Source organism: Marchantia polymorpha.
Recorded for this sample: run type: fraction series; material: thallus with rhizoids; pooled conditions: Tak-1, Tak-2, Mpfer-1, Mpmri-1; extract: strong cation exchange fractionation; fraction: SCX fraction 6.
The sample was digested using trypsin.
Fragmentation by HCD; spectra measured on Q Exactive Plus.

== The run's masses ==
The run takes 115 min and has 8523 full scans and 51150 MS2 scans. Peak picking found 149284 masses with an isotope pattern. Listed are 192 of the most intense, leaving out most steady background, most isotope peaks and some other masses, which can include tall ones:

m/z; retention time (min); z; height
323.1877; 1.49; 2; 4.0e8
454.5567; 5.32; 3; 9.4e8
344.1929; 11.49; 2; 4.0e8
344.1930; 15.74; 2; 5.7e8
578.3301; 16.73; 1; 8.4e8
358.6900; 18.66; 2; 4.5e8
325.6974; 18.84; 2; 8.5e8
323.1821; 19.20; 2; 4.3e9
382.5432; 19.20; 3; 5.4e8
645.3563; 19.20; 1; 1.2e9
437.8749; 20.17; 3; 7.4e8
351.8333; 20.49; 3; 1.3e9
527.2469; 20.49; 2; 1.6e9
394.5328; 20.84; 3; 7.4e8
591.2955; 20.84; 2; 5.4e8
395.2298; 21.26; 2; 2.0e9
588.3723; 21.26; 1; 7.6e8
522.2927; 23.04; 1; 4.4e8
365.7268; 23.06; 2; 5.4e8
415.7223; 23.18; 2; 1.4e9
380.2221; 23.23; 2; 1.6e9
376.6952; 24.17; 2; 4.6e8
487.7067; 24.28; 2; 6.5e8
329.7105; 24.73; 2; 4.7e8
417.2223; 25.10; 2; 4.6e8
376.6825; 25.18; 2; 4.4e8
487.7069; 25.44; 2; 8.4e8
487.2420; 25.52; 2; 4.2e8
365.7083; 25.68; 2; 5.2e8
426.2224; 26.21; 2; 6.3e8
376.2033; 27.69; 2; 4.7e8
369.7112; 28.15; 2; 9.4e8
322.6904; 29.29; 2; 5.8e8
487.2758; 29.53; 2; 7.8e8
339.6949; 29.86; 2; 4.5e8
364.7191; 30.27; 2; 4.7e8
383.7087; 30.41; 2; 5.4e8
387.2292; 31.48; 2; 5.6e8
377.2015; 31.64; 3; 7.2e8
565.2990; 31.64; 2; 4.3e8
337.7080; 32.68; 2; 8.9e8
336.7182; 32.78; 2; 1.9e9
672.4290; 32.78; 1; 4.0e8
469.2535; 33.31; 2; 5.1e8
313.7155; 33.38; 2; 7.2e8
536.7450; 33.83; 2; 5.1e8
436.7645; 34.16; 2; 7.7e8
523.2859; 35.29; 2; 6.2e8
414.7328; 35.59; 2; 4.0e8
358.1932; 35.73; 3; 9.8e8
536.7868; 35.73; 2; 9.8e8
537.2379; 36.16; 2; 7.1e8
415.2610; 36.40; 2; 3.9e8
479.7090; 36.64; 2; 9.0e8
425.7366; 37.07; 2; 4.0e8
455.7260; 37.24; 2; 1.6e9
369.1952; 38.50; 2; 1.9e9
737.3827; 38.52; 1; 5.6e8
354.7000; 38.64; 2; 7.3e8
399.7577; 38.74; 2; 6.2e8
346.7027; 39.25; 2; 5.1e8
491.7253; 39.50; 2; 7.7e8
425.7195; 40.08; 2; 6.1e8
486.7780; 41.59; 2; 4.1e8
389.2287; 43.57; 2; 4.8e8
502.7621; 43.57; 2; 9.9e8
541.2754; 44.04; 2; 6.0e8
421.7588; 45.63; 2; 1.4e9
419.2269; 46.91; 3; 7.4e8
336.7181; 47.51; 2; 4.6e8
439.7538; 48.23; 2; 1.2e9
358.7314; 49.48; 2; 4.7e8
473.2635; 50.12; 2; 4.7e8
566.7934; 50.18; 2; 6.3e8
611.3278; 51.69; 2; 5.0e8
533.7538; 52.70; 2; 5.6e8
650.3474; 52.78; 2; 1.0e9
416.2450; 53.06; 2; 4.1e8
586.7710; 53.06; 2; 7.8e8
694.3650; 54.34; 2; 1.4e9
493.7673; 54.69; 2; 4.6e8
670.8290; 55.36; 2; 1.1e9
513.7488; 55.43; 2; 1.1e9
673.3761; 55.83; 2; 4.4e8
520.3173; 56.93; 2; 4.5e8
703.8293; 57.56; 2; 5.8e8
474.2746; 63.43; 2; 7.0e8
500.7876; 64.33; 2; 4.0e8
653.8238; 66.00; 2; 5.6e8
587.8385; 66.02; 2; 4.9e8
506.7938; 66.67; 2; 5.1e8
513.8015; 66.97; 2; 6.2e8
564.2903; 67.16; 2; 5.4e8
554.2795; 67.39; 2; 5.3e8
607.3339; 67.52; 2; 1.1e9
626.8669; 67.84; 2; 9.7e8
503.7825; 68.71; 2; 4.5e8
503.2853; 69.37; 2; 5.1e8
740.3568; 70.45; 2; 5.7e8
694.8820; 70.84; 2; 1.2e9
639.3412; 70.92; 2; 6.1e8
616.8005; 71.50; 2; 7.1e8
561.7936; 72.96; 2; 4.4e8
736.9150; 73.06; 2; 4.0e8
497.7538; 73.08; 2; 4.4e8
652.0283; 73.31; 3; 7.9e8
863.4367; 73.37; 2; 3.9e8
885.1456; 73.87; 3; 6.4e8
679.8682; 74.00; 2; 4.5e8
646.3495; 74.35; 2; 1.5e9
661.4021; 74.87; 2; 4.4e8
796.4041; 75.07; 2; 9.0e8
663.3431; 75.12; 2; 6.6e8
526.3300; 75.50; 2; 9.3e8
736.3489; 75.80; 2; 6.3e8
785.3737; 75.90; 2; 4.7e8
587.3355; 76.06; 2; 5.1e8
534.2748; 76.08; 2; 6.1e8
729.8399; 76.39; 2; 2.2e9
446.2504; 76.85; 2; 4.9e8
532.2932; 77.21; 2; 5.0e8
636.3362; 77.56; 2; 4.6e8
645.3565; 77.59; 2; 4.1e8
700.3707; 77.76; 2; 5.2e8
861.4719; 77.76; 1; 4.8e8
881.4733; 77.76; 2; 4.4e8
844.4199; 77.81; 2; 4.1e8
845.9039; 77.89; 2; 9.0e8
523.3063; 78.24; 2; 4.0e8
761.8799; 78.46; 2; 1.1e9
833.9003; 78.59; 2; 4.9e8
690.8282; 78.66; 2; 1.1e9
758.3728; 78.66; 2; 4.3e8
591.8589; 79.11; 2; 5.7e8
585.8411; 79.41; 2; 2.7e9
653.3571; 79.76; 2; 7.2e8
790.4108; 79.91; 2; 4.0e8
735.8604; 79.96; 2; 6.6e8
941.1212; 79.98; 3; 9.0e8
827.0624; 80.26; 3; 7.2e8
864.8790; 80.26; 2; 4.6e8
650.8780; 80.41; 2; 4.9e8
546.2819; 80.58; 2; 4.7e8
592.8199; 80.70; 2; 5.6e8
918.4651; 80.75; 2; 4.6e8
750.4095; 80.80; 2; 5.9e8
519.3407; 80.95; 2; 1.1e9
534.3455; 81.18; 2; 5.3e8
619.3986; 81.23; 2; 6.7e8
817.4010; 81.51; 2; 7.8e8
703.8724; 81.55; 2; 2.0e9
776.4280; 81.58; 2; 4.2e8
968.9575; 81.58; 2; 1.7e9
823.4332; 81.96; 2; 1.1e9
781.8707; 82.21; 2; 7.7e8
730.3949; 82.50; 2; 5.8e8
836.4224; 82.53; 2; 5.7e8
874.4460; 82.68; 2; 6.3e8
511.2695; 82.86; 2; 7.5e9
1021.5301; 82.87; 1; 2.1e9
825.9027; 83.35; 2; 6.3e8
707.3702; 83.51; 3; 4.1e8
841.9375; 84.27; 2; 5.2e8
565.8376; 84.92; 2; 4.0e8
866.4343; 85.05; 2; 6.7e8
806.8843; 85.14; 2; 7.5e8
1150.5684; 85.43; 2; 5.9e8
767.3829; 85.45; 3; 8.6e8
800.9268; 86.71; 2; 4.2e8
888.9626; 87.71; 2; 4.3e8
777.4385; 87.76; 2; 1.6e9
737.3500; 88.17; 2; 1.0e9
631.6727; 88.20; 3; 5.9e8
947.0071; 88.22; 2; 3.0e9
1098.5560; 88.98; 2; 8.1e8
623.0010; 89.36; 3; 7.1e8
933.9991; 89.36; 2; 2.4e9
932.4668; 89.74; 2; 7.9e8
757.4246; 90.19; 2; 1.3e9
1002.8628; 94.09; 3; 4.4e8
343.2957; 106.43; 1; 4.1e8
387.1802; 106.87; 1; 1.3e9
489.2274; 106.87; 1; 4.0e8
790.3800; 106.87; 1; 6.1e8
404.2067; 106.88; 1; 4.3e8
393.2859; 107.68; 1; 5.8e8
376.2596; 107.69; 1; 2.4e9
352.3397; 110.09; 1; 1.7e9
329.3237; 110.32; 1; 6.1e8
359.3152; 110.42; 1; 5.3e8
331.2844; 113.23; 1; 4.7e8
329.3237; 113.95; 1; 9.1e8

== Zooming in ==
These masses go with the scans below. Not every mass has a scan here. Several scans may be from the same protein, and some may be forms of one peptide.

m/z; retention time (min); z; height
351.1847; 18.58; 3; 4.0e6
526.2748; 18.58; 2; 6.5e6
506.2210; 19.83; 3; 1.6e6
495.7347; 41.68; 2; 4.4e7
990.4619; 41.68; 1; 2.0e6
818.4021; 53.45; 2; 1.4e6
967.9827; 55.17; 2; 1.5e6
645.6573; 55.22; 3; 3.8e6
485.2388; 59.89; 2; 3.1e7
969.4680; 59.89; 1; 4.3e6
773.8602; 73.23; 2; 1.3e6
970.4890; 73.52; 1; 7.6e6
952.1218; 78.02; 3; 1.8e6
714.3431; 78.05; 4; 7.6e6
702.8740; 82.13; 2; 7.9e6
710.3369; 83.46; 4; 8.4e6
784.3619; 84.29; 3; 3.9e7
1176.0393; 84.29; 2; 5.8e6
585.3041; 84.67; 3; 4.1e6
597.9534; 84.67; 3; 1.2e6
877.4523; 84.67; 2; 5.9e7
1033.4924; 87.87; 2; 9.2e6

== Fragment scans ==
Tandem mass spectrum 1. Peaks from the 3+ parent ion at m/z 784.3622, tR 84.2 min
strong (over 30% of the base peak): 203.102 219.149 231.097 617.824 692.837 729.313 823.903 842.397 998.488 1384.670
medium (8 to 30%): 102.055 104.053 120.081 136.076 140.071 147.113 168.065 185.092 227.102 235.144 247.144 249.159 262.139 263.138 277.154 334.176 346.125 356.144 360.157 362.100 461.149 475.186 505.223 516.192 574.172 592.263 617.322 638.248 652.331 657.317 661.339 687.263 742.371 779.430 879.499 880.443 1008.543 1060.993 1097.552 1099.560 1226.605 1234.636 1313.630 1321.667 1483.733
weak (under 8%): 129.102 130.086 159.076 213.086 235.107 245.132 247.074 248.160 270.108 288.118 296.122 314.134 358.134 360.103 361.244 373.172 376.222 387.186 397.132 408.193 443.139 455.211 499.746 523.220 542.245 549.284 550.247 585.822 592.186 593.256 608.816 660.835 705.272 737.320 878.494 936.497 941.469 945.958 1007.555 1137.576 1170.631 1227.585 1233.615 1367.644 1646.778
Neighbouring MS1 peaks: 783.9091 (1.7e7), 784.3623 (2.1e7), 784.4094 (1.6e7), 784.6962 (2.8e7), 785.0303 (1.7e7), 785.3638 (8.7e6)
Plausible peptides:
* TEDDMLYVASEVGVLHSNEDK: very high, 99%
From: glutamate synthase (ferredoxin) (AXG93_3217s1470, A0A176VWF3)
Labelled peaks: imm(E) 102.06, imm(M) 104.05, y1-H2O 129.10, y1-NH3 130.09, imm(Y) 136.08, y1 147.11, internal AS 159.08, a2 203.10, b2-H2O 213.09, b2 231.10, internal YV-CO 235.14, internal ML 245.13, internal DM 247.07, internal LY-CO 249.16, y2 262.14, internal YV 263.14, internal LY 277.15, y5-NH3²⁺ 288.12, b3 346.13, internal EDD 360.10, internal DML 360.16, internal DDM 362.10, y3-H2O 373.17, internal LYV 376.22, internal VASE 387.19, internal MLY 408.19, b4-H2O 443.14, b4 461.15, internal DDML 475.19, y9²⁺ 499.75, y4 505.22, internal DMLY 523.22, y10²⁺ 549.28, b5-H2O 574.17, b5 592.19, y5 592.26, y12²⁺ 657.32, b6-H2O 687.26, y13²⁺ 692.84, b6 705.27, y6 729.31, y14²⁺ 742.37, y15²⁺ 823.90, y7 842.40, y16²⁺ 880.44, y8 941.47, y17²⁺ 945.96, y9 998.49, y19²⁺ 1060.99, y10 1097.55, y11 1226.61, y12 1313.63, y13-NH3 1367.64, y13 1384.67, y14 1483.73, y15 1646.78
Another precursor seems to contribute: VFSPEEVSAM(ox)ILTK [z=2] - b2 247.14, y2 248.16, b3 334.18, y3 361.24, y7 779.43, y8 878.49

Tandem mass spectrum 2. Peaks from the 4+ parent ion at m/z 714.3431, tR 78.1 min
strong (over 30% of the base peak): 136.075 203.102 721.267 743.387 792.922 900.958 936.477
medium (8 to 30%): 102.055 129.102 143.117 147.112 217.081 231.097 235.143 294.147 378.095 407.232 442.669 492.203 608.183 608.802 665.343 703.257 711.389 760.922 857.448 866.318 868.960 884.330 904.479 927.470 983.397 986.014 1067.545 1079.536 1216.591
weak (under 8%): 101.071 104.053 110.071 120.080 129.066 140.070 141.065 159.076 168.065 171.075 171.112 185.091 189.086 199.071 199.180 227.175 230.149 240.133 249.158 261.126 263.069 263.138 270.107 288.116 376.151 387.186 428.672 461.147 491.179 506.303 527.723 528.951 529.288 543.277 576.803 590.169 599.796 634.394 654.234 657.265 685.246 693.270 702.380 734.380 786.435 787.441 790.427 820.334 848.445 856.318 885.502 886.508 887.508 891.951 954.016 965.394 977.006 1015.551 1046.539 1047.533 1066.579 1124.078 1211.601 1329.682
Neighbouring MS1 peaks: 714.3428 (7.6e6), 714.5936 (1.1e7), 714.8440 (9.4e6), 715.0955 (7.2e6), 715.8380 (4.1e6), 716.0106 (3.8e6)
Against scan 1, this peptide measures about 503.28 Da heavier. Recurring here: that scan's b2, b4 and y1.
Plausible peptides:
* TEDDM(ox)LYVASEVGVLHSNEDKVIM(ox)K: very high, 99%
From: glutamate synthase (ferredoxin) (AXG93_3217s1470, A0A176VWF3)
Labelled peaks: imm(E) 102.06, imm(M) 104.05, imm(H) 110.07, y1-H2O 129.10, imm(Y) 136.08, internal AS-H2O 141.07, internal VA-CO 143.12, y1 147.11, internal AS 159.08, internal VA 171.11, internal SE-CO 189.09, internal SE-H2O 199.07, a2 203.10, internal SE 217.08, y2-CH4SO 230.15, b2 231.10, internal YV-CO 235.14, internal M(ox)L 261.13, internal DM(ox) 263.07, internal YV 263.14, internal ASE-H2O 270.11, internal ASE 288.12, y2 294.15, internal DM(ox)L 376.15, internal DDM(ox) 378.10, internal VASE 387.19, y3 407.23, b4 461.15, internal DDM(ox)L 491.18, y4 506.30, y14³⁺ 528.95, y14³⁺ iso1 529.29, y10-CH4SO²⁺ 576.80, b5-H2O 590.17, y10-H2O²⁺ 599.80, b5 608.18, y10²⁺ 608.80, y5 634.39, y11²⁺ 665.34, a6 693.27, b6-H2O 703.26, y13-CH4SO²⁺ 711.39, b6 721.27, y13-H2O²⁺ 734.38, y13²⁺ 743.39, y14-CH4SO²⁺ 760.92, y14²⁺ 792.92, b7-CH4SO 820.33, y15-H2O²⁺ 848.45, y15²⁺ 857.45, b7-H2O 866.32, y16-CH4SO²⁺ 868.96, b7 884.33, y16-H2O²⁺ 891.95, y16²⁺ 900.96, y17-CH4SO²⁺ 904.48, y17-H2O²⁺ 927.47, y17²⁺ 936.48, y18-CH4SO²⁺ 954.02, b8-H2O 965.39, y18-H2O²⁺ 977.01, b8 983.40, y18²⁺ 986.01, y19²⁺ 1067.55, y9 1079.54, y20²⁺ 1124.08, y10 1216.59, y11 1329.68

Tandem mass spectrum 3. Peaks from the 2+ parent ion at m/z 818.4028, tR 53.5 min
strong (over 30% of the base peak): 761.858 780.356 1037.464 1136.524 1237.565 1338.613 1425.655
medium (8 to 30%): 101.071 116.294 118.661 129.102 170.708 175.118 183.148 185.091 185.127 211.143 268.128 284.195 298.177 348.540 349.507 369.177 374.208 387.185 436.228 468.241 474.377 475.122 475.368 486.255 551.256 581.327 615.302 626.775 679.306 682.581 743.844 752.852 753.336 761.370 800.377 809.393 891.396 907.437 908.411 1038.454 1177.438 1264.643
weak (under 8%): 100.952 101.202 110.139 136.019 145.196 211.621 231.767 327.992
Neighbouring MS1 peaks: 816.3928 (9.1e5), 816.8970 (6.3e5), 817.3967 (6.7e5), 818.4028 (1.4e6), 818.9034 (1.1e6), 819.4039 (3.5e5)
Plausible peptides:
* IPSTTVEQTQN(deam)NFR: very high, 98%
From: glutamate synthase (ferredoxin) (AXG93_3217s1470, A0A176VWF3)
Labelled peaks: imm(Q) 101.07, y1 175.12, a2 183.15, internal PS 185.09, b2 211.14, b3 298.18, internal PSTT 387.19, y3 436.23, internal PSTTV 486.26, y4 551.26, b6-H2O 581.33, y5 679.31, y13-H2O²⁺ 752.85, y13-NH3²⁺ 753.34, y13²⁺ 761.86, y6 780.36, prec-H2O²⁺ 809.39, y7-NH3 891.40, y7 908.41, y8 1037.46, y9 1136.52, y10 1237.57, y11 1338.61, y12 1425.66

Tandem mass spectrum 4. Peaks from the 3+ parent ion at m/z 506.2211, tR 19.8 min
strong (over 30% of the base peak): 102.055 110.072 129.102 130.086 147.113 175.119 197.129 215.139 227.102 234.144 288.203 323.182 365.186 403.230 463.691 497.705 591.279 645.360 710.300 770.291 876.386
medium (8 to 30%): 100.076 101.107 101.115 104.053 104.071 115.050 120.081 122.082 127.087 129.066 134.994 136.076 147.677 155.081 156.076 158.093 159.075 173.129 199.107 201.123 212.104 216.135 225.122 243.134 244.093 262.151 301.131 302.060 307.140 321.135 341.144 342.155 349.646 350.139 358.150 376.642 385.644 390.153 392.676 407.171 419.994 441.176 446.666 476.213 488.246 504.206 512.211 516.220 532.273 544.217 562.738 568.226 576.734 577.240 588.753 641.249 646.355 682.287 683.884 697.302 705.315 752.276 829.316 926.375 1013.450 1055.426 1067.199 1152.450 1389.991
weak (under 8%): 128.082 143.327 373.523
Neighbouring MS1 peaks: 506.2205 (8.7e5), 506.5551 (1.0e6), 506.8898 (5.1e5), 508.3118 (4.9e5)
Plausible peptides:
* PGGEYHGNNPEMSK: very high, 99%
From: glutamate synthase (ferredoxin) (AXG93_3217s1470, A0A176VWF3)
Labelled peaks: imm(K) 101.11, imm(E) 102.06, imm(M) 104.05, imm(H) 110.07, a2 127.09, y1-H2O 129.10, y1-NH3 130.09, imm(Y) 136.08, y1 147.11, b2 155.08, b3 212.10, y2-H2O 216.14, y2 234.14, internal GGE 244.09, b6²⁺ 321.14, b4 341.14, b7²⁺ 349.65, internal YHG 358.15, y3 365.19, b9²⁺ 463.69, y4-H2O 476.21, b5 504.21, b10²⁺ 512.21, b11-NH3²⁺ 568.23, b11²⁺ 576.73, b11²⁺ iso1 577.24, y10²⁺ 588.75, y5 591.28, y6 705.32, y13²⁺ 710.30, y8 876.39, b9 926.38, y9 1013.45, b11 1152.45

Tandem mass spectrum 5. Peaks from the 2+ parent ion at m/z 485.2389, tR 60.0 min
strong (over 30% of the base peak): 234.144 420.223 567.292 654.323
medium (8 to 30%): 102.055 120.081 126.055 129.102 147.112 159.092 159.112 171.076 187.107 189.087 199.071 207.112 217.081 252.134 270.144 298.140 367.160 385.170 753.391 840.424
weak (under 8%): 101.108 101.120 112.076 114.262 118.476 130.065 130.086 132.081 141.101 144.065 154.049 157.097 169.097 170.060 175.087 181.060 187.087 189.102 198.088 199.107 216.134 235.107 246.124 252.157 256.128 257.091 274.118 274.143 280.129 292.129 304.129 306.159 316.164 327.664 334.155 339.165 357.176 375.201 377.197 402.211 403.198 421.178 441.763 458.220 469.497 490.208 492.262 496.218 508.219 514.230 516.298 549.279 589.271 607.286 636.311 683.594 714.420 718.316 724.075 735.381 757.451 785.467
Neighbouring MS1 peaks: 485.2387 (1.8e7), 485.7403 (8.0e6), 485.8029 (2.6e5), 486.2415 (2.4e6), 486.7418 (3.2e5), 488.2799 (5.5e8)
Plausible peptides:
* ESVSFWSK: very high, 99%
From: glutamate synthase (ferredoxin) (AXG93_3217s1470, A0A176VWF3)
Labelled peaks: imm(K) 101.11, a1 102.06, imm(F) 120.08, y1-H2O 129.10, y1-NH3 130.09, y1 147.11, imm(W) 159.09, internal SV-CO 159.11, internal SV-H2O 169.10, internal SV 187.11, a2 189.09, b2-H2O 199.07, internal SF-CO 207.11, y2-H2O 216.13, b2 217.08, y2 234.14, internal SF 235.11, internal WS-CO 246.12, internal WS 274.12, b3-H2O 298.14, internal FW-CO 306.16, y5²⁺ 327.66, internal FW 334.16, y6²⁺ 377.20, b4-H2O 385.17, y3-H2O 402.21, y3-NH3 403.20, y3 420.22, internal SFWS 508.22, y4-H2O 549.28, y4 567.29, y5-H2O 636.31, y5 654.32, b6-H2O 718.32, y6-H2O 735.38, y6 753.39, y7 840.42

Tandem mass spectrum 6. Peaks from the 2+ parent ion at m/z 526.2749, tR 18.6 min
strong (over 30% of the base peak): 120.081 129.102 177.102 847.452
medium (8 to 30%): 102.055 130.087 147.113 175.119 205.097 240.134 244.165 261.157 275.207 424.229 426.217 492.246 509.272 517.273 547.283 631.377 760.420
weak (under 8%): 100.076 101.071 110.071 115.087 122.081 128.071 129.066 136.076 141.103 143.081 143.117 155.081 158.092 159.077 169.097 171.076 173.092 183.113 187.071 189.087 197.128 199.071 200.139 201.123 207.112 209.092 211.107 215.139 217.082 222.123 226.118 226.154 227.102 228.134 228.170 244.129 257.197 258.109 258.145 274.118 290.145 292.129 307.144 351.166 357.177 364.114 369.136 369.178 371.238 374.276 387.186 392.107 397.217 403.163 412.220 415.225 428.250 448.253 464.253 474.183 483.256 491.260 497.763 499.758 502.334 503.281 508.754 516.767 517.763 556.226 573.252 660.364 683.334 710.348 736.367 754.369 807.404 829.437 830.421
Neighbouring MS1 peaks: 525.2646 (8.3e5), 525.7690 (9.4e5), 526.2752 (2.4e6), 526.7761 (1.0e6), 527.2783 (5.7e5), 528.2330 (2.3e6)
Plausible peptides:
* GFSEEQVKK: very high, 99%
From: glutamate synthase (ferredoxin) (AXG93_3217s1470, A0A176VWF3)
Labelled peaks: imm(Q) 101.07, imm(E) 102.06, imm(F) 120.08, y1-H2O 129.10, y1-NH3 130.09, y1 147.11, a2 177.10, internal SE-CO 189.09, internal SE-H2O 199.07, internal QV-CO 200.14, b2 205.10, internal SE 217.08, internal QV 228.13, internal VK 228.17, y2-H2O 257.20, internal EQ 258.11, b3-H2O 274.12, y2 275.21, b3 292.13, internal EQV 357.18, y3 374.28, b4-H2O 403.16, y7-H2O²⁺ 415.23, y7²⁺ 424.23, internal SEEQ 474.18, y8²⁺ 497.76, y4 502.33, prec-H2O²⁺ 517.27, prec-NH3²⁺ 517.76, y5 631.38, y6 760.42, y7-H2O 829.44, y7-NH3 830.42, y7 847.45

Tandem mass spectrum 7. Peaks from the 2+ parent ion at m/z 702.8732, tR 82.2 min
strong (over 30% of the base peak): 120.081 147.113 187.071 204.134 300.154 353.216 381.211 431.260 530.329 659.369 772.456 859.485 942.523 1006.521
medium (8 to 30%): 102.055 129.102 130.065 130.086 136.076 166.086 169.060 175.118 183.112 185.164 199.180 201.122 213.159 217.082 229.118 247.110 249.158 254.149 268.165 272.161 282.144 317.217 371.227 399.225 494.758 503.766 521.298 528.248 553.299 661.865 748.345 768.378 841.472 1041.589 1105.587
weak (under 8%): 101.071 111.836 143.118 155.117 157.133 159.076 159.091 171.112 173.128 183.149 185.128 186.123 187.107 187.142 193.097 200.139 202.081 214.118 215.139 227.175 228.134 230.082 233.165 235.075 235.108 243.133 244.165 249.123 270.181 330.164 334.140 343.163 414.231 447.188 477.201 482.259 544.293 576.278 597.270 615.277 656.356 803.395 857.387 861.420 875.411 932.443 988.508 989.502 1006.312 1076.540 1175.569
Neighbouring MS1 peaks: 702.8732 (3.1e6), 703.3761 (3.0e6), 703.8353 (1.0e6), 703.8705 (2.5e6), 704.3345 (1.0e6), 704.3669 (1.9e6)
Plausible peptides:
* EGLVM(ox)SLEVNLGK: very high, 99%
From: glutamate synthase (ferredoxin) (AXG93_3217s1470, A0A176VWF3)
Labelled peaks: a1 102.06, y1-H2O 129.10, y1-NH3 130.09, internal GL-CO 143.12, y1 147.11, a2 159.08, b2-H2O 169.06, internal GL 171.11, internal SL-CO 173.13, internal SL-H2O 183.11, internal LV-CO 185.16, y2-H2O 186.12, b2 187.07, y2-NH3 187.11, internal NL-CO 200.14, internal SL 201.12, y2 204.13, internal LV 213.16, internal VN 214.12, internal LE-CO 215.14, internal NL 228.13, internal EV 229.12, internal M(ox)S 235.08, internal LE 243.13, internal VM(ox) 247.11, internal GLV 270.18, a3 272.16, b3-H2O 282.14, b3 300.15, y3 317.22, internal SLE 330.16, internal VM(ox)S 334.14, internal EVN 343.16, a4 371.23, b4-H2O 381.21, b4 399.23, y4-NH3 414.23, y4 431.26, internal M(ox)SLE 477.20, b5-CH4SO 482.26, y9-H2O²⁺ 494.76, y9²⁺ 503.77, y10-CH4SO²⁺ 521.30, b5-H2O 528.25, y5 530.33, y10-H2O²⁺ 544.29, y10²⁺ 553.30, b6-H2O 615.28, y6 659.37, y7 772.46, y8-H2O 841.47, y8 859.49, b8 875.41, y9-CH4SO 942.52, y9-H2O 988.51, y9-NH3 989.50, y9 1006.52, y10-CH4SO 1041.59, y10 1105.59

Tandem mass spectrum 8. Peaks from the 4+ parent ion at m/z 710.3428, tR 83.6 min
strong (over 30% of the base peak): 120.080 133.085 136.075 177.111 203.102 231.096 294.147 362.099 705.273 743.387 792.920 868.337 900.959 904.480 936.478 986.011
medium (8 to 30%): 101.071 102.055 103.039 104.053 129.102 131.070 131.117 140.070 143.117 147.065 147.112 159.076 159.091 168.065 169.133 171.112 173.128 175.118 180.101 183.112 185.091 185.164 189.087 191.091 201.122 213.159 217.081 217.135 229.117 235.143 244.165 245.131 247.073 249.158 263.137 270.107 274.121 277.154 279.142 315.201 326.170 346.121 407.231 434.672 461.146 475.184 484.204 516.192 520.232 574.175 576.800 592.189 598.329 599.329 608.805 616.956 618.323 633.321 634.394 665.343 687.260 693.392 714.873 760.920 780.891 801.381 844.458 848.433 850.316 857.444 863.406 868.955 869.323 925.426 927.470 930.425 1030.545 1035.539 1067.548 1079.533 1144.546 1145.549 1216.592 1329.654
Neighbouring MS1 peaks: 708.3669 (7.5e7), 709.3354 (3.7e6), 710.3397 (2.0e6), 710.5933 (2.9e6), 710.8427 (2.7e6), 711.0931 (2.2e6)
Compared with scan 2, this peptide measures about 16.00 Da lighter. Shared peaks include scan 2's y11²⁺, y13²⁺, y14²⁺, y15²⁺, y16²⁺, y17²⁺, y18²⁺ and y19²⁺. Moved by the same mass: scan 2's b5 to 592.19, b6 to 705.27, b7 to 868.34.
Plausible peptides:
* TEDDMLYVASEVGVLHSNEDKVIM(ox)K: very high, 99%
From: glutamate synthase (ferredoxin) (AXG93_3217s1470, A0A176VWF3)
Labelled peaks: imm(E) 102.06, imm(M) 104.05, y1-H2O 129.10, imm(Y) 136.08, internal VA-CO 143.12, y1 147.11, internal AS 159.08, internal VA 171.11, internal VL-CO 185.16, internal SE-CO 189.09, internal EV-CO 201.12, a2 203.10, internal VL 213.16, internal SE 217.08, internal ML-CO 217.14, internal EV 229.12, b2 231.10, internal YV-CO 235.14, internal ML 245.13, internal DM 247.07, internal LY-CO 249.16, internal YV 263.14, internal LY 277.15, y2 294.15, b3 346.12, internal DDM 362.10, y3 407.23, b4 461.15, internal DDML 475.18, b5-H2O 574.18, y10-CH4SO²⁺ 576.80, b5 592.19, y10²⁺ 608.81, y5 634.39, y11²⁺ 665.34, b6-H2O 687.26, b6 705.27, y12²⁺ 714.87, y13²⁺ 743.39, y14-CH4SO²⁺ 760.92, y14²⁺ 792.92, y15-H2O²⁺ 848.43, y15²⁺ 857.44, b7 868.34, y16-CH4SO²⁺ 868.96, y16²⁺ 900.96, y17-CH4SO²⁺ 904.48, y17-H2O²⁺ 927.47, y17²⁺ 936.48, y18²⁺ 986.01, y19-CH4SO²⁺ 1035.54, y19²⁺ 1067.55, y9 1079.53, y10 1216.59

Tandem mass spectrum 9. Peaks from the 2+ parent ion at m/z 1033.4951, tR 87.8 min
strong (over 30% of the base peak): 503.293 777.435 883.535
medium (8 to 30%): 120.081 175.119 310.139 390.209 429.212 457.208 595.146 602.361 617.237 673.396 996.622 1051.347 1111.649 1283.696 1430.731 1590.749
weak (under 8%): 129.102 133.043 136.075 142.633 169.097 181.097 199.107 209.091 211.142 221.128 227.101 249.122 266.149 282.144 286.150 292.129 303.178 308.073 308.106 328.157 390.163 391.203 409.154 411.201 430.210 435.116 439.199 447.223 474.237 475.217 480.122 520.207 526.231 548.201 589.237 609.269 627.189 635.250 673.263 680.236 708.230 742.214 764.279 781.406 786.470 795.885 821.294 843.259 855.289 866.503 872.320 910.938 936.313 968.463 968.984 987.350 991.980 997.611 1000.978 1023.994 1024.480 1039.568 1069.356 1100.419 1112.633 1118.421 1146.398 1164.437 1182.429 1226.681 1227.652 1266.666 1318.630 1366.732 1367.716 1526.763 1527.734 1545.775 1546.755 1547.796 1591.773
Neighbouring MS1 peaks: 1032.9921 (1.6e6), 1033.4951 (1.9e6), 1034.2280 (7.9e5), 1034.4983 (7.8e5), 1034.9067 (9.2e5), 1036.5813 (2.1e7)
Plausible peptides:
* EPTFC(cam)M(ox)GDDIPLAVLSQR with an M+1 precursor: very high, 99%
From: glutamate synthase (ferredoxin) (AXG93_3217s1470, A0A176VWF3)
Labelled peaks: imm(F) 120.08, imm(C(cam)) 133.04, y1 175.12, a2 199.11, b2-H2O 209.09, internal IP 211.14, internal TF-CO 221.13, b2 227.10, internal TF 249.12, y2-NH3 286.15, y2 303.18, internal C(cam)M(ox) 308.07, internal FC(cam) 308.11, b3-H2O 310.14, y3 390.21, internal TFC(cam) 409.15, internal M(ox)GDD 435.12, a4 447.22, b4-H2O 457.21, b4 475.22, internal C(cam)M(ox)GD 480.12, y4 503.29, y5 602.36, b5-H2O 617.24, b5 635.25, y6 673.40, b6-H2O 764.28, y7 786.47, y14²⁺ 795.89, b7-H2O 821.29, y8-NH3 866.50, y8 883.54, y16-H2O²⁺ 910.94, b8-H2O 936.31, y17²⁺ 968.46, y9 996.62, prec-H2O²⁺ 1023.99, prec-NH3²⁺ 1024.48, b9-H2O 1051.35, b9 1069.36, y10 1111.65, b10-H2O 1164.44, b10 1182.43, y11 1226.68, y12-NH3 1266.67, y12 1283.70, y13-CH4SO 1366.73, y13 1430.73, y14-CH4SO 1526.76, y14 1590.75

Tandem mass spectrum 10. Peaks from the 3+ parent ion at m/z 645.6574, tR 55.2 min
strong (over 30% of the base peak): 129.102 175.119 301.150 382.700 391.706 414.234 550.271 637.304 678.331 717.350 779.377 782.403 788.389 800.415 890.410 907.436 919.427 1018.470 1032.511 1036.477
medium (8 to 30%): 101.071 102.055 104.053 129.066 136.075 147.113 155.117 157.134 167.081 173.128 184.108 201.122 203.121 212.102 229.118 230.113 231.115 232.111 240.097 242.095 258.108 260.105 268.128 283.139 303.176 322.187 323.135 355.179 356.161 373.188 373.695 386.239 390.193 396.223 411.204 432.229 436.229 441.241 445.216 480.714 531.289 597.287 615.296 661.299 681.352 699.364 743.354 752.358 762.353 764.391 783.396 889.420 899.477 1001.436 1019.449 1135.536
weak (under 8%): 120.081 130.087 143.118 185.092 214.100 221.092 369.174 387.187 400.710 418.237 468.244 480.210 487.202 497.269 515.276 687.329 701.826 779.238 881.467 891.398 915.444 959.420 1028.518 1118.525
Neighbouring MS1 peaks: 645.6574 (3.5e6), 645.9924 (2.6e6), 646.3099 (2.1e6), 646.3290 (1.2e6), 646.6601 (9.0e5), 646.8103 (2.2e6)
Plausible peptides:
* N(deam)GKIPSTTVEQTQNNFR: very high, 98%
From: glutamate synthase (ferredoxin) (AXG93_3217s1470, A0A176VWF3)
Labelled peaks: imm(Q) 101.07, imm(E) 102.06, imm(F) 120.08, internal PS-H2O 167.08, internal TV-CO 173.13, y1 175.12, internal PS 185.09, internal TV 201.12, internal QT-H2O 212.10, internal VE 229.12, internal QT 230.11, internal EQ-H2O 240.10, internal EQ 258.11, b3-H2O 283.14, b3 301.15, y2 322.19, a4 386.24, internal PSTT 387.19, y6²⁺ 390.19, b8-H2O²⁺ 391.71, b4-H2O 396.22, b8²⁺ 400.71, b4 414.23, y3 436.23, b9-H2O²⁺ 441.24, y7-H2O²⁺ 445.22, y4 550.27, internal PSTTVE 615.30, y5-NH3 661.30, y5 678.33, b7-H2O 681.35, b7 699.36, y13-H2O²⁺ 752.36, y6-NH3 762.35, y6 779.38, b8-H2O 782.40, b8 800.42, b9-H2O 881.47, y7-H2O 889.42, y7-NH3 890.41, b9 899.48, y7 907.44, y8-H2O 1018.47, y8-NH3 1019.45, b10 1028.52, y8 1036.48, y9-NH3 1118.53, y9 1135.54

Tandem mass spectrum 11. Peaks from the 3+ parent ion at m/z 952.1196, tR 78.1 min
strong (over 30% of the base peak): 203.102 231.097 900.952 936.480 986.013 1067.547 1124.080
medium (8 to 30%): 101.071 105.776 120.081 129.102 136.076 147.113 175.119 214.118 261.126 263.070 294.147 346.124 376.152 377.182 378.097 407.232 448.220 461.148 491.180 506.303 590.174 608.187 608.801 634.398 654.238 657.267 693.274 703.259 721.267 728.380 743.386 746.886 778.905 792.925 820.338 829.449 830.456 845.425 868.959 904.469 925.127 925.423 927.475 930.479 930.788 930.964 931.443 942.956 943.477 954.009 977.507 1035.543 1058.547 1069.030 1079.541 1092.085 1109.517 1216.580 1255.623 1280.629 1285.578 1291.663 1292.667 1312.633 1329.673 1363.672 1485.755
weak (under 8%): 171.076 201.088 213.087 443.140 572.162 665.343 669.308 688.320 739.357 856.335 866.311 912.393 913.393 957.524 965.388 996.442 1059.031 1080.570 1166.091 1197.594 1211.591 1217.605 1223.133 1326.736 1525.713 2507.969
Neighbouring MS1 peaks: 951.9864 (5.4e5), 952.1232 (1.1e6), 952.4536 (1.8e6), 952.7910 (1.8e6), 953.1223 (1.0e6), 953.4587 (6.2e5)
The same neutral mass as scan 2, in a different charge state and at about the same time. The peaks in common include scan 2's y11²⁺, y13²⁺, y14²⁺, y16²⁺, y17²⁺, y18²⁺, y19²⁺ and y20²⁺.
Plausible peptides:
* TEDDM(ox)LYVASEVGVLHSNEDKVIM(ox)K: very high, 99%
From: glutamate synthase (ferredoxin) (AXG93_3217s1470, A0A176VWF3)
Labelled peaks: y1-H2O 129.10, imm(Y) 136.08, y1 147.11, a2 203.10, b2-H2O 213.09, b2 231.10, internal M(ox)L 261.13, internal DM(ox) 263.07, y2 294.15, b3 346.12, internal DM(ox)L 376.15, internal DDM(ox) 378.10, y3 407.23, b4-H2O 443.14, b4 461.15, internal DDM(ox)L 491.18, y4 506.30, b5-H2O 590.17, b5 608.19, y10²⁺ 608.80, y5 634.40, b6-CH4SO 657.27, y11²⁺ 665.34, a6 693.27, b6-H2O 703.26, b6 721.27, y13²⁺ 743.39, y14²⁺ 792.93, b7-CH4SO 820.34, b7-H2O 866.31, y16-CH4SO²⁺ 868.96, y16²⁺ 900.95, y17-H2O²⁺ 927.48, prec-CH4SO³⁺ 930.79, y17²⁺ 936.48, y18-CH4SO²⁺ 954.01, b8-H2O 965.39, y18-NH3²⁺ 977.51, y18²⁺ 986.01, y19-CH4SO²⁺ 1035.54, y19-H2O²⁺ 1058.55, y19-NH3²⁺ 1059.03, y19²⁺ 1067.55, y9 1079.54, y20-CH4SO²⁺ 1092.09, y20²⁺ 1124.08, y21²⁺ 1197.59, y10 1216.58, y23-CH4SO²⁺ 1280.63, y23²⁺ 1312.63, y11 1329.67, y13 1485.76

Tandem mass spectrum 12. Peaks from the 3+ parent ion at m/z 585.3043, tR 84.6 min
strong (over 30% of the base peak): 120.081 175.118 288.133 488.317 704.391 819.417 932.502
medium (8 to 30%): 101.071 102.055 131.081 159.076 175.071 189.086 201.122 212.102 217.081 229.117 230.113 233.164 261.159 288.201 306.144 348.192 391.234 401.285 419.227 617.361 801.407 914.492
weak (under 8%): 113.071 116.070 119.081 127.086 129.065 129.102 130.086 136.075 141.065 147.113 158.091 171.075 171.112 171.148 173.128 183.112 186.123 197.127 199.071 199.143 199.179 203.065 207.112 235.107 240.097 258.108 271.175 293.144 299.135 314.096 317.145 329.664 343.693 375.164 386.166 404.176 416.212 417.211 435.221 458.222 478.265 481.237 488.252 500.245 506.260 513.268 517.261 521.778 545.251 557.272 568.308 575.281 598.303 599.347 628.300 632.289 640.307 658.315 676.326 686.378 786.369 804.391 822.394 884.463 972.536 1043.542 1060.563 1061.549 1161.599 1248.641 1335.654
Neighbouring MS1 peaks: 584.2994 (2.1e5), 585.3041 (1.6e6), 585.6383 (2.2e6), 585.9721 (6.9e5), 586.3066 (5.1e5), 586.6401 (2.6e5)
Plausible peptides:
* ASFLSSTQLDSESLLR: very high, 99%
From: glutamate synthase (ferredoxin) (AXG93_3217s1470, A0A176VWF3)
Labelled peaks: imm(Q) 101.07, imm(E) 102.06, imm(F) 120.08, a2 131.08, b2-H2O 141.07, y1-NH3 158.09, b2 159.08, internal ST-H2O 171.08, internal LS-CO 173.13, internal SS 175.07, y1 175.12, internal LS-H2O 183.11, internal ST 189.09, internal SE-H2O 199.07, internal LS 201.12, internal DS 203.07, internal SF-CO 207.11, internal TQ-H2O 212.10, internal SE 217.08, internal LD 229.12, internal TQ 230.11, internal FL-CO 233.16, internal SF 235.11, internal FL 261.16, y2-NH3 271.18, b3-H2O 288.13, y2 288.20, internal STQ-H2O 299.14, b3 306.14, internal STQ 317.15, y6-H2O²⁺ 343.69, internal SFL 348.19, a4 391.23, y3 401.29, internal SSTQ 404.18, b4 419.23, internal SFLS 435.22, internal TQLD 458.22, a5 478.27, b5-H2O 488.25, y4 488.32, b5 506.26, y9-H2O²⁺ 521.78, b6-H2O 575.28, y5-H2O 599.35, y5 617.36, b7-H2O 676.33, y6-H2O 686.38, y6 704.39, y7-H2O 801.41, b8-H2O 804.39, y7 819.42, b8 822.39, y8-H2O 914.49, y8 932.50, y9-NH3 1043.54, y9 1060.56, y10 1161.60, y11 1248.64

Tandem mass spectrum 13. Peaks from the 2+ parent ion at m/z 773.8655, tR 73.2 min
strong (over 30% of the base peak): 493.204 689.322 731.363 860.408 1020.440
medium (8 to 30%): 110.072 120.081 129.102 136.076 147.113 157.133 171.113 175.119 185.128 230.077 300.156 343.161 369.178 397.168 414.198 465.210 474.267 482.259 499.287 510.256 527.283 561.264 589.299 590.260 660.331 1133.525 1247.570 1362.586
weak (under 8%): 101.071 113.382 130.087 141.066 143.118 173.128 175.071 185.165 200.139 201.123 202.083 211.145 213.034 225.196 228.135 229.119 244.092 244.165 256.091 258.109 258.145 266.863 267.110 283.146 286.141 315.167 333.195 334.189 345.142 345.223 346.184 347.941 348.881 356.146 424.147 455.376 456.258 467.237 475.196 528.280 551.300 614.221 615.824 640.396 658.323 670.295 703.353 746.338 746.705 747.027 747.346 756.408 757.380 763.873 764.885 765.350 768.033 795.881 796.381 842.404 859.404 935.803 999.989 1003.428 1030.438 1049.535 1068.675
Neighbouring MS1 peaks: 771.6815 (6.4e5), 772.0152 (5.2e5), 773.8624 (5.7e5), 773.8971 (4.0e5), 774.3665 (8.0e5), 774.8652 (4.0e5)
Plausible peptides:
* ALDNLC(cam)EAADEAVR: very high, 99%
From: glutamate synthase (ferredoxin) (AXG93_3217s1470, A0A176VWF3)
Labelled peaks: internal AV-CO 143.12, a2 157.13, internal AV 171.11, y1 175.12, b2 185.13, internal NL-CO 200.14, internal LD-CO 201.12, internal DN-CO 202.08, internal NL 228.14, internal LD 229.12, internal DN 230.08, internal AAD 258.11, b3 300.16, internal LDN 343.16, y3 345.22, b4-NH3 397.17, b4 414.20, y4-H2O 456.26, y4 474.27, a5 499.29, b5-NH3 510.26, b5 527.28, y5 589.30, y6 660.33, y7 731.36, prec-NH3²⁺ 765.35, y8-H2O 842.40, y8 860.41, y9 1020.44, y10 1133.53, y11 1247.57, y12 1362.59

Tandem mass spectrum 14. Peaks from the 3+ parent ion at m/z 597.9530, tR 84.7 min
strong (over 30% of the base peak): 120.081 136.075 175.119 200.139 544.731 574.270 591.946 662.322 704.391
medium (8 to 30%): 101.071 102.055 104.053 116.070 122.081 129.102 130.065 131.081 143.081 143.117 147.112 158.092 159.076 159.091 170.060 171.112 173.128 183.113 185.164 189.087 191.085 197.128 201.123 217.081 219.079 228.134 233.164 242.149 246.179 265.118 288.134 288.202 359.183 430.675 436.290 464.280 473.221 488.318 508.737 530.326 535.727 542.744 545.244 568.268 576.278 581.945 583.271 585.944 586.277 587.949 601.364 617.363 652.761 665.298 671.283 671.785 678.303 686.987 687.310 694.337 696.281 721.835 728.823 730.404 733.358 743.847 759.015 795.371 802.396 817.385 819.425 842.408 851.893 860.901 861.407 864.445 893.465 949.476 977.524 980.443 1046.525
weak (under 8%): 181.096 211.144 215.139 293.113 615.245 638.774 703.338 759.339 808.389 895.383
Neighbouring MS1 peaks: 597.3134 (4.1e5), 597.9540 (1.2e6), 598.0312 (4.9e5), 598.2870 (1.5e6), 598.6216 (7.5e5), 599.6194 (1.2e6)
Relative to scan 12, the neutral mass is about 37.95 Da heavier. The peaks in common include that scan's b2, y1, y2, y4, y5 and y6.
Plausible peptides:
* ASFLSSTQLDSESLLR and a calcium ion in place of two protons (+37.947 Da), position not fixed by the fragments: high, 90%
From: glutamate synthase (ferredoxin) (AXG93_3217s1470, A0A176VWF3)
Labelled peaks: imm(Q) 101.07, imm(E) 102.06, imm(F) 120.08, a2 131.08, y1-NH3 158.09, b2 159.08, y1 175.12, b3-H2O 288.13, y2 288.20, y4 488.32, y15³⁺ 574.27, prec-H2O³⁺ 591.95, y5 617.36, y12-H2O²⁺ 678.30, y12²⁺ 687.31, b7 694.34, y6 704.39, y13²⁺ 743.85, y14-H2O²⁺ 808.39, y14²⁺ 817.39, y15-H2O²⁺ 851.89, y15²⁺ 860.90, y15²⁺ iso1 861.41

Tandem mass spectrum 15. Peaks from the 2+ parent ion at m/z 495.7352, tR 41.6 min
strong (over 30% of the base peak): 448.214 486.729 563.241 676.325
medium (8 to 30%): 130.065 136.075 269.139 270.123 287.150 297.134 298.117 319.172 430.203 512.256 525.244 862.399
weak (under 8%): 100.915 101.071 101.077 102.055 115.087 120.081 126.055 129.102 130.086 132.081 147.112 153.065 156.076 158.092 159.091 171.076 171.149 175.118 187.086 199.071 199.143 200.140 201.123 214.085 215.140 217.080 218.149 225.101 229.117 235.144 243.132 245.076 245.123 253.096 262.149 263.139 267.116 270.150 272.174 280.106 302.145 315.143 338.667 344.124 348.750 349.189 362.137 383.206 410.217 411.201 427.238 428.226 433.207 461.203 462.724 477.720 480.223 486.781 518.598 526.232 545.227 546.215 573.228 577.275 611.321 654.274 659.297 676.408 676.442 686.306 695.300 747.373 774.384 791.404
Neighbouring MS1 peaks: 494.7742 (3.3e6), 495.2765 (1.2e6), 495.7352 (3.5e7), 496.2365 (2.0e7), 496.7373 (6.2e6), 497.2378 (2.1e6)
Plausible peptides:
* QWLDEGSR: very high, 99%
From: glutamate synthase (ferredoxin) (AXG93_3217s1470, A0A176VWF3)
Labelled peaks: a1 101.07, imm(E) 102.06, y1-NH3 158.09, imm(W) 159.09, y1 175.12, internal LD-CO 201.12, internal DE-CO 217.08, internal LD 229.12, internal DE 245.08, y2-NH3 245.12, y2 262.15, a2 287.15, b2-H2O 297.13, b2-NH3 298.12, y3-NH3 302.15, b2 315.14, y3 319.17, y6²⁺ 338.67, b3-H2O 410.22, b3-NH3 411.20, b3 428.23, y4-H2O 430.20, y4 448.21, prec-H2O²⁺ 486.73, b4-H2O 525.24, b4-NH3 526.23, y5-H2O 545.23, y5-NH3 546.22, y5 563.24, y6-NH3 659.30, y6 676.33, y7 862.40

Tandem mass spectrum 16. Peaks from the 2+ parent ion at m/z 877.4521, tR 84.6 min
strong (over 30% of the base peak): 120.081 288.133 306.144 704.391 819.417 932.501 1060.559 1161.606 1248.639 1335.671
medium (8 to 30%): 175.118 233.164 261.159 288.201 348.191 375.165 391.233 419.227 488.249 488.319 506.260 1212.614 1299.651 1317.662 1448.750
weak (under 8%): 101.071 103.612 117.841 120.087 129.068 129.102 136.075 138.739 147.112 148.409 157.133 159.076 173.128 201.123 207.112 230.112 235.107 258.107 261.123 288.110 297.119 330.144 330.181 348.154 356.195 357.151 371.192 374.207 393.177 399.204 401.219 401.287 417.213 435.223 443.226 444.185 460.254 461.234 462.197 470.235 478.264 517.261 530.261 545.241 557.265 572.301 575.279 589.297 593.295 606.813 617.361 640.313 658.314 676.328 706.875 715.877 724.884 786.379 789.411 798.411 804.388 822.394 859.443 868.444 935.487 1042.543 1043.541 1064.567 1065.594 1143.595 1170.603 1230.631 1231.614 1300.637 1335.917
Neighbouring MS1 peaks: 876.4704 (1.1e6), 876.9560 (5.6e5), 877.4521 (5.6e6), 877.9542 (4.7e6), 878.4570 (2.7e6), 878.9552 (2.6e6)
Same neutral mass as scan 12, at another charge and at about the same time. Shared peaks include that scan's y4, y5, y6, y7, y8, y9, y10 and y11.
Plausible peptides:
* ASFLSSTQLDSESLLR: very high, 99%
From: glutamate synthase (ferredoxin) (AXG93_3217s1470, A0A176VWF3)
Labelled peaks: imm(Q) 101.07, imm(F) 120.08, b2 159.08, internal LS-CO 173.13, y1 175.12, internal LS 201.12, internal SF-CO 207.11, internal TQ 230.11, internal FL-CO 233.16, internal SF 235.11, internal FL 261.16, b3-H2O 288.13, y2 288.20, b3 306.14, internal SFL-H2O 330.18, internal SFL 348.19, a4 391.23, b4-H2O 401.22, y3 401.29, b4 419.23, internal SFLS 435.22, a5 478.26, b5-H2O 488.25, y4 488.32, b5 506.26, y10-H2O²⁺ 572.30, b6-H2O 575.28, b6 593.30, y5 617.36, b7-H2O 676.33, y6 704.39, y13-H2O²⁺ 715.88, y13²⁺ 724.88, y14-H2O²⁺ 789.41, y14²⁺ 798.41, b8-H2O 804.39, y7 819.42, b8 822.39, prec-H2O²⁺ 868.44, y8 932.50, b9 935.49, y9-H2O 1042.54, y9-NH3 1043.54, y9 1060.56, y10-H2O 1143.60, y10 1161.61, y11-H2O 1230.63, y11-NH3 1231.61, y11 1248.64, y12-H2O 1317.66, y12 1335.67, y13 1448.75

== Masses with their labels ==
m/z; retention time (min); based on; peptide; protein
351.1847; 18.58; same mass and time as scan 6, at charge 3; GFSEEQVKK; glutamate synthase (ferredoxin) (A0A176VWF3)
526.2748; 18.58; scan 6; GFSEEQVKK; glutamate synthase (ferredoxin) (A0A176VWF3)
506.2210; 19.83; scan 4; PGGEYHGNNPEMSK; glutamate synthase (ferredoxin) (A0A176VWF3)
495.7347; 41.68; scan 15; QWLDEGSR; glutamate synthase (ferredoxin) (A0A176VWF3)
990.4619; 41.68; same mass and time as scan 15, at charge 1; QWLDEGSR; glutamate synthase (ferredoxin) (A0A176VWF3)
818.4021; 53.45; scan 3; IPSTTVEQTQN(deam)NFR; glutamate synthase (ferredoxin) (A0A176VWF3)
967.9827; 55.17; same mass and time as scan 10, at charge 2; N(deam)GKIPSTTVEQTQNNFR; glutamate synthase (ferredoxin) (A0A176VWF3)
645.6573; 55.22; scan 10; N(deam)GKIPSTTVEQTQNNFR; glutamate synthase (ferredoxin) (A0A176VWF3)
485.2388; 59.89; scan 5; ESVSFWSK; glutamate synthase (ferredoxin) (A0A176VWF3)
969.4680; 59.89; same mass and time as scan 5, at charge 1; ESVSFWSK; glutamate synthase (ferredoxin) (A0A176VWF3)
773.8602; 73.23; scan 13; ALDNLC(cam)EAADEAVR; glutamate synthase (ferredoxin) (A0A176VWF3)
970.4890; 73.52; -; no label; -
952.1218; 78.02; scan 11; TEDDM(ox)LYVASEVGVLHSNEDKVIM(ox)K; glutamate synthase (ferredoxin) (A0A176VWF3)
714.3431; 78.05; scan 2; TEDDM(ox)LYVASEVGVLHSNEDKVIM(ox)K; glutamate synthase (ferredoxin) (A0A176VWF3)
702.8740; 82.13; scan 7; EGLVM(ox)SLEVNLGK; glutamate synthase (ferredoxin) (A0A176VWF3)
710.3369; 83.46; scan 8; TEDDMLYVASEVGVLHSNEDKVIM(ox)K; glutamate synthase (ferredoxin) (A0A176VWF3)
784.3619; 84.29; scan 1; TEDDMLYVASEVGVLHSNEDK; glutamate synthase (ferredoxin) (A0A176VWF3)
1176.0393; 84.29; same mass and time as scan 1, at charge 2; TEDDMLYVASEVGVLHSNEDK; glutamate synthase (ferredoxin) (A0A176VWF3)
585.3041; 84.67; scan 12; ASFLSSTQLDSESLLR; glutamate synthase (ferredoxin) (A0A176VWF3)
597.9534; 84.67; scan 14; ASFLSSTQLDSESLLR with a calcium ion in place of two protons (+37.947 Da) (unlocalised); glutamate synthase (ferredoxin) (A0A176VWF3)
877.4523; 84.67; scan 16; ASFLSSTQLDSESLLR; glutamate synthase (ferredoxin) (A0A176VWF3)
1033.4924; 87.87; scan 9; EPTFC(cam)M(ox)GDDIPLAVLSQR with an M+1 precursor; glutamate synthase (ferredoxin) (A0A176VWF3)

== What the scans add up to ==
- Scans 1, 2, 3, 4, 5, 6, 7, 8, 9, 10, 11, 12, 13, 14, 15 and 16: 12 peptides of glutamate synthase (ferredoxin) (AXG93_3217s1470, A0A176VWF3). These scans cover residues 488-512, 548-555, 560-575, 600-617, 642-654, 712-725, 819-835, 895-911 and 922-935 of its 1641 residues.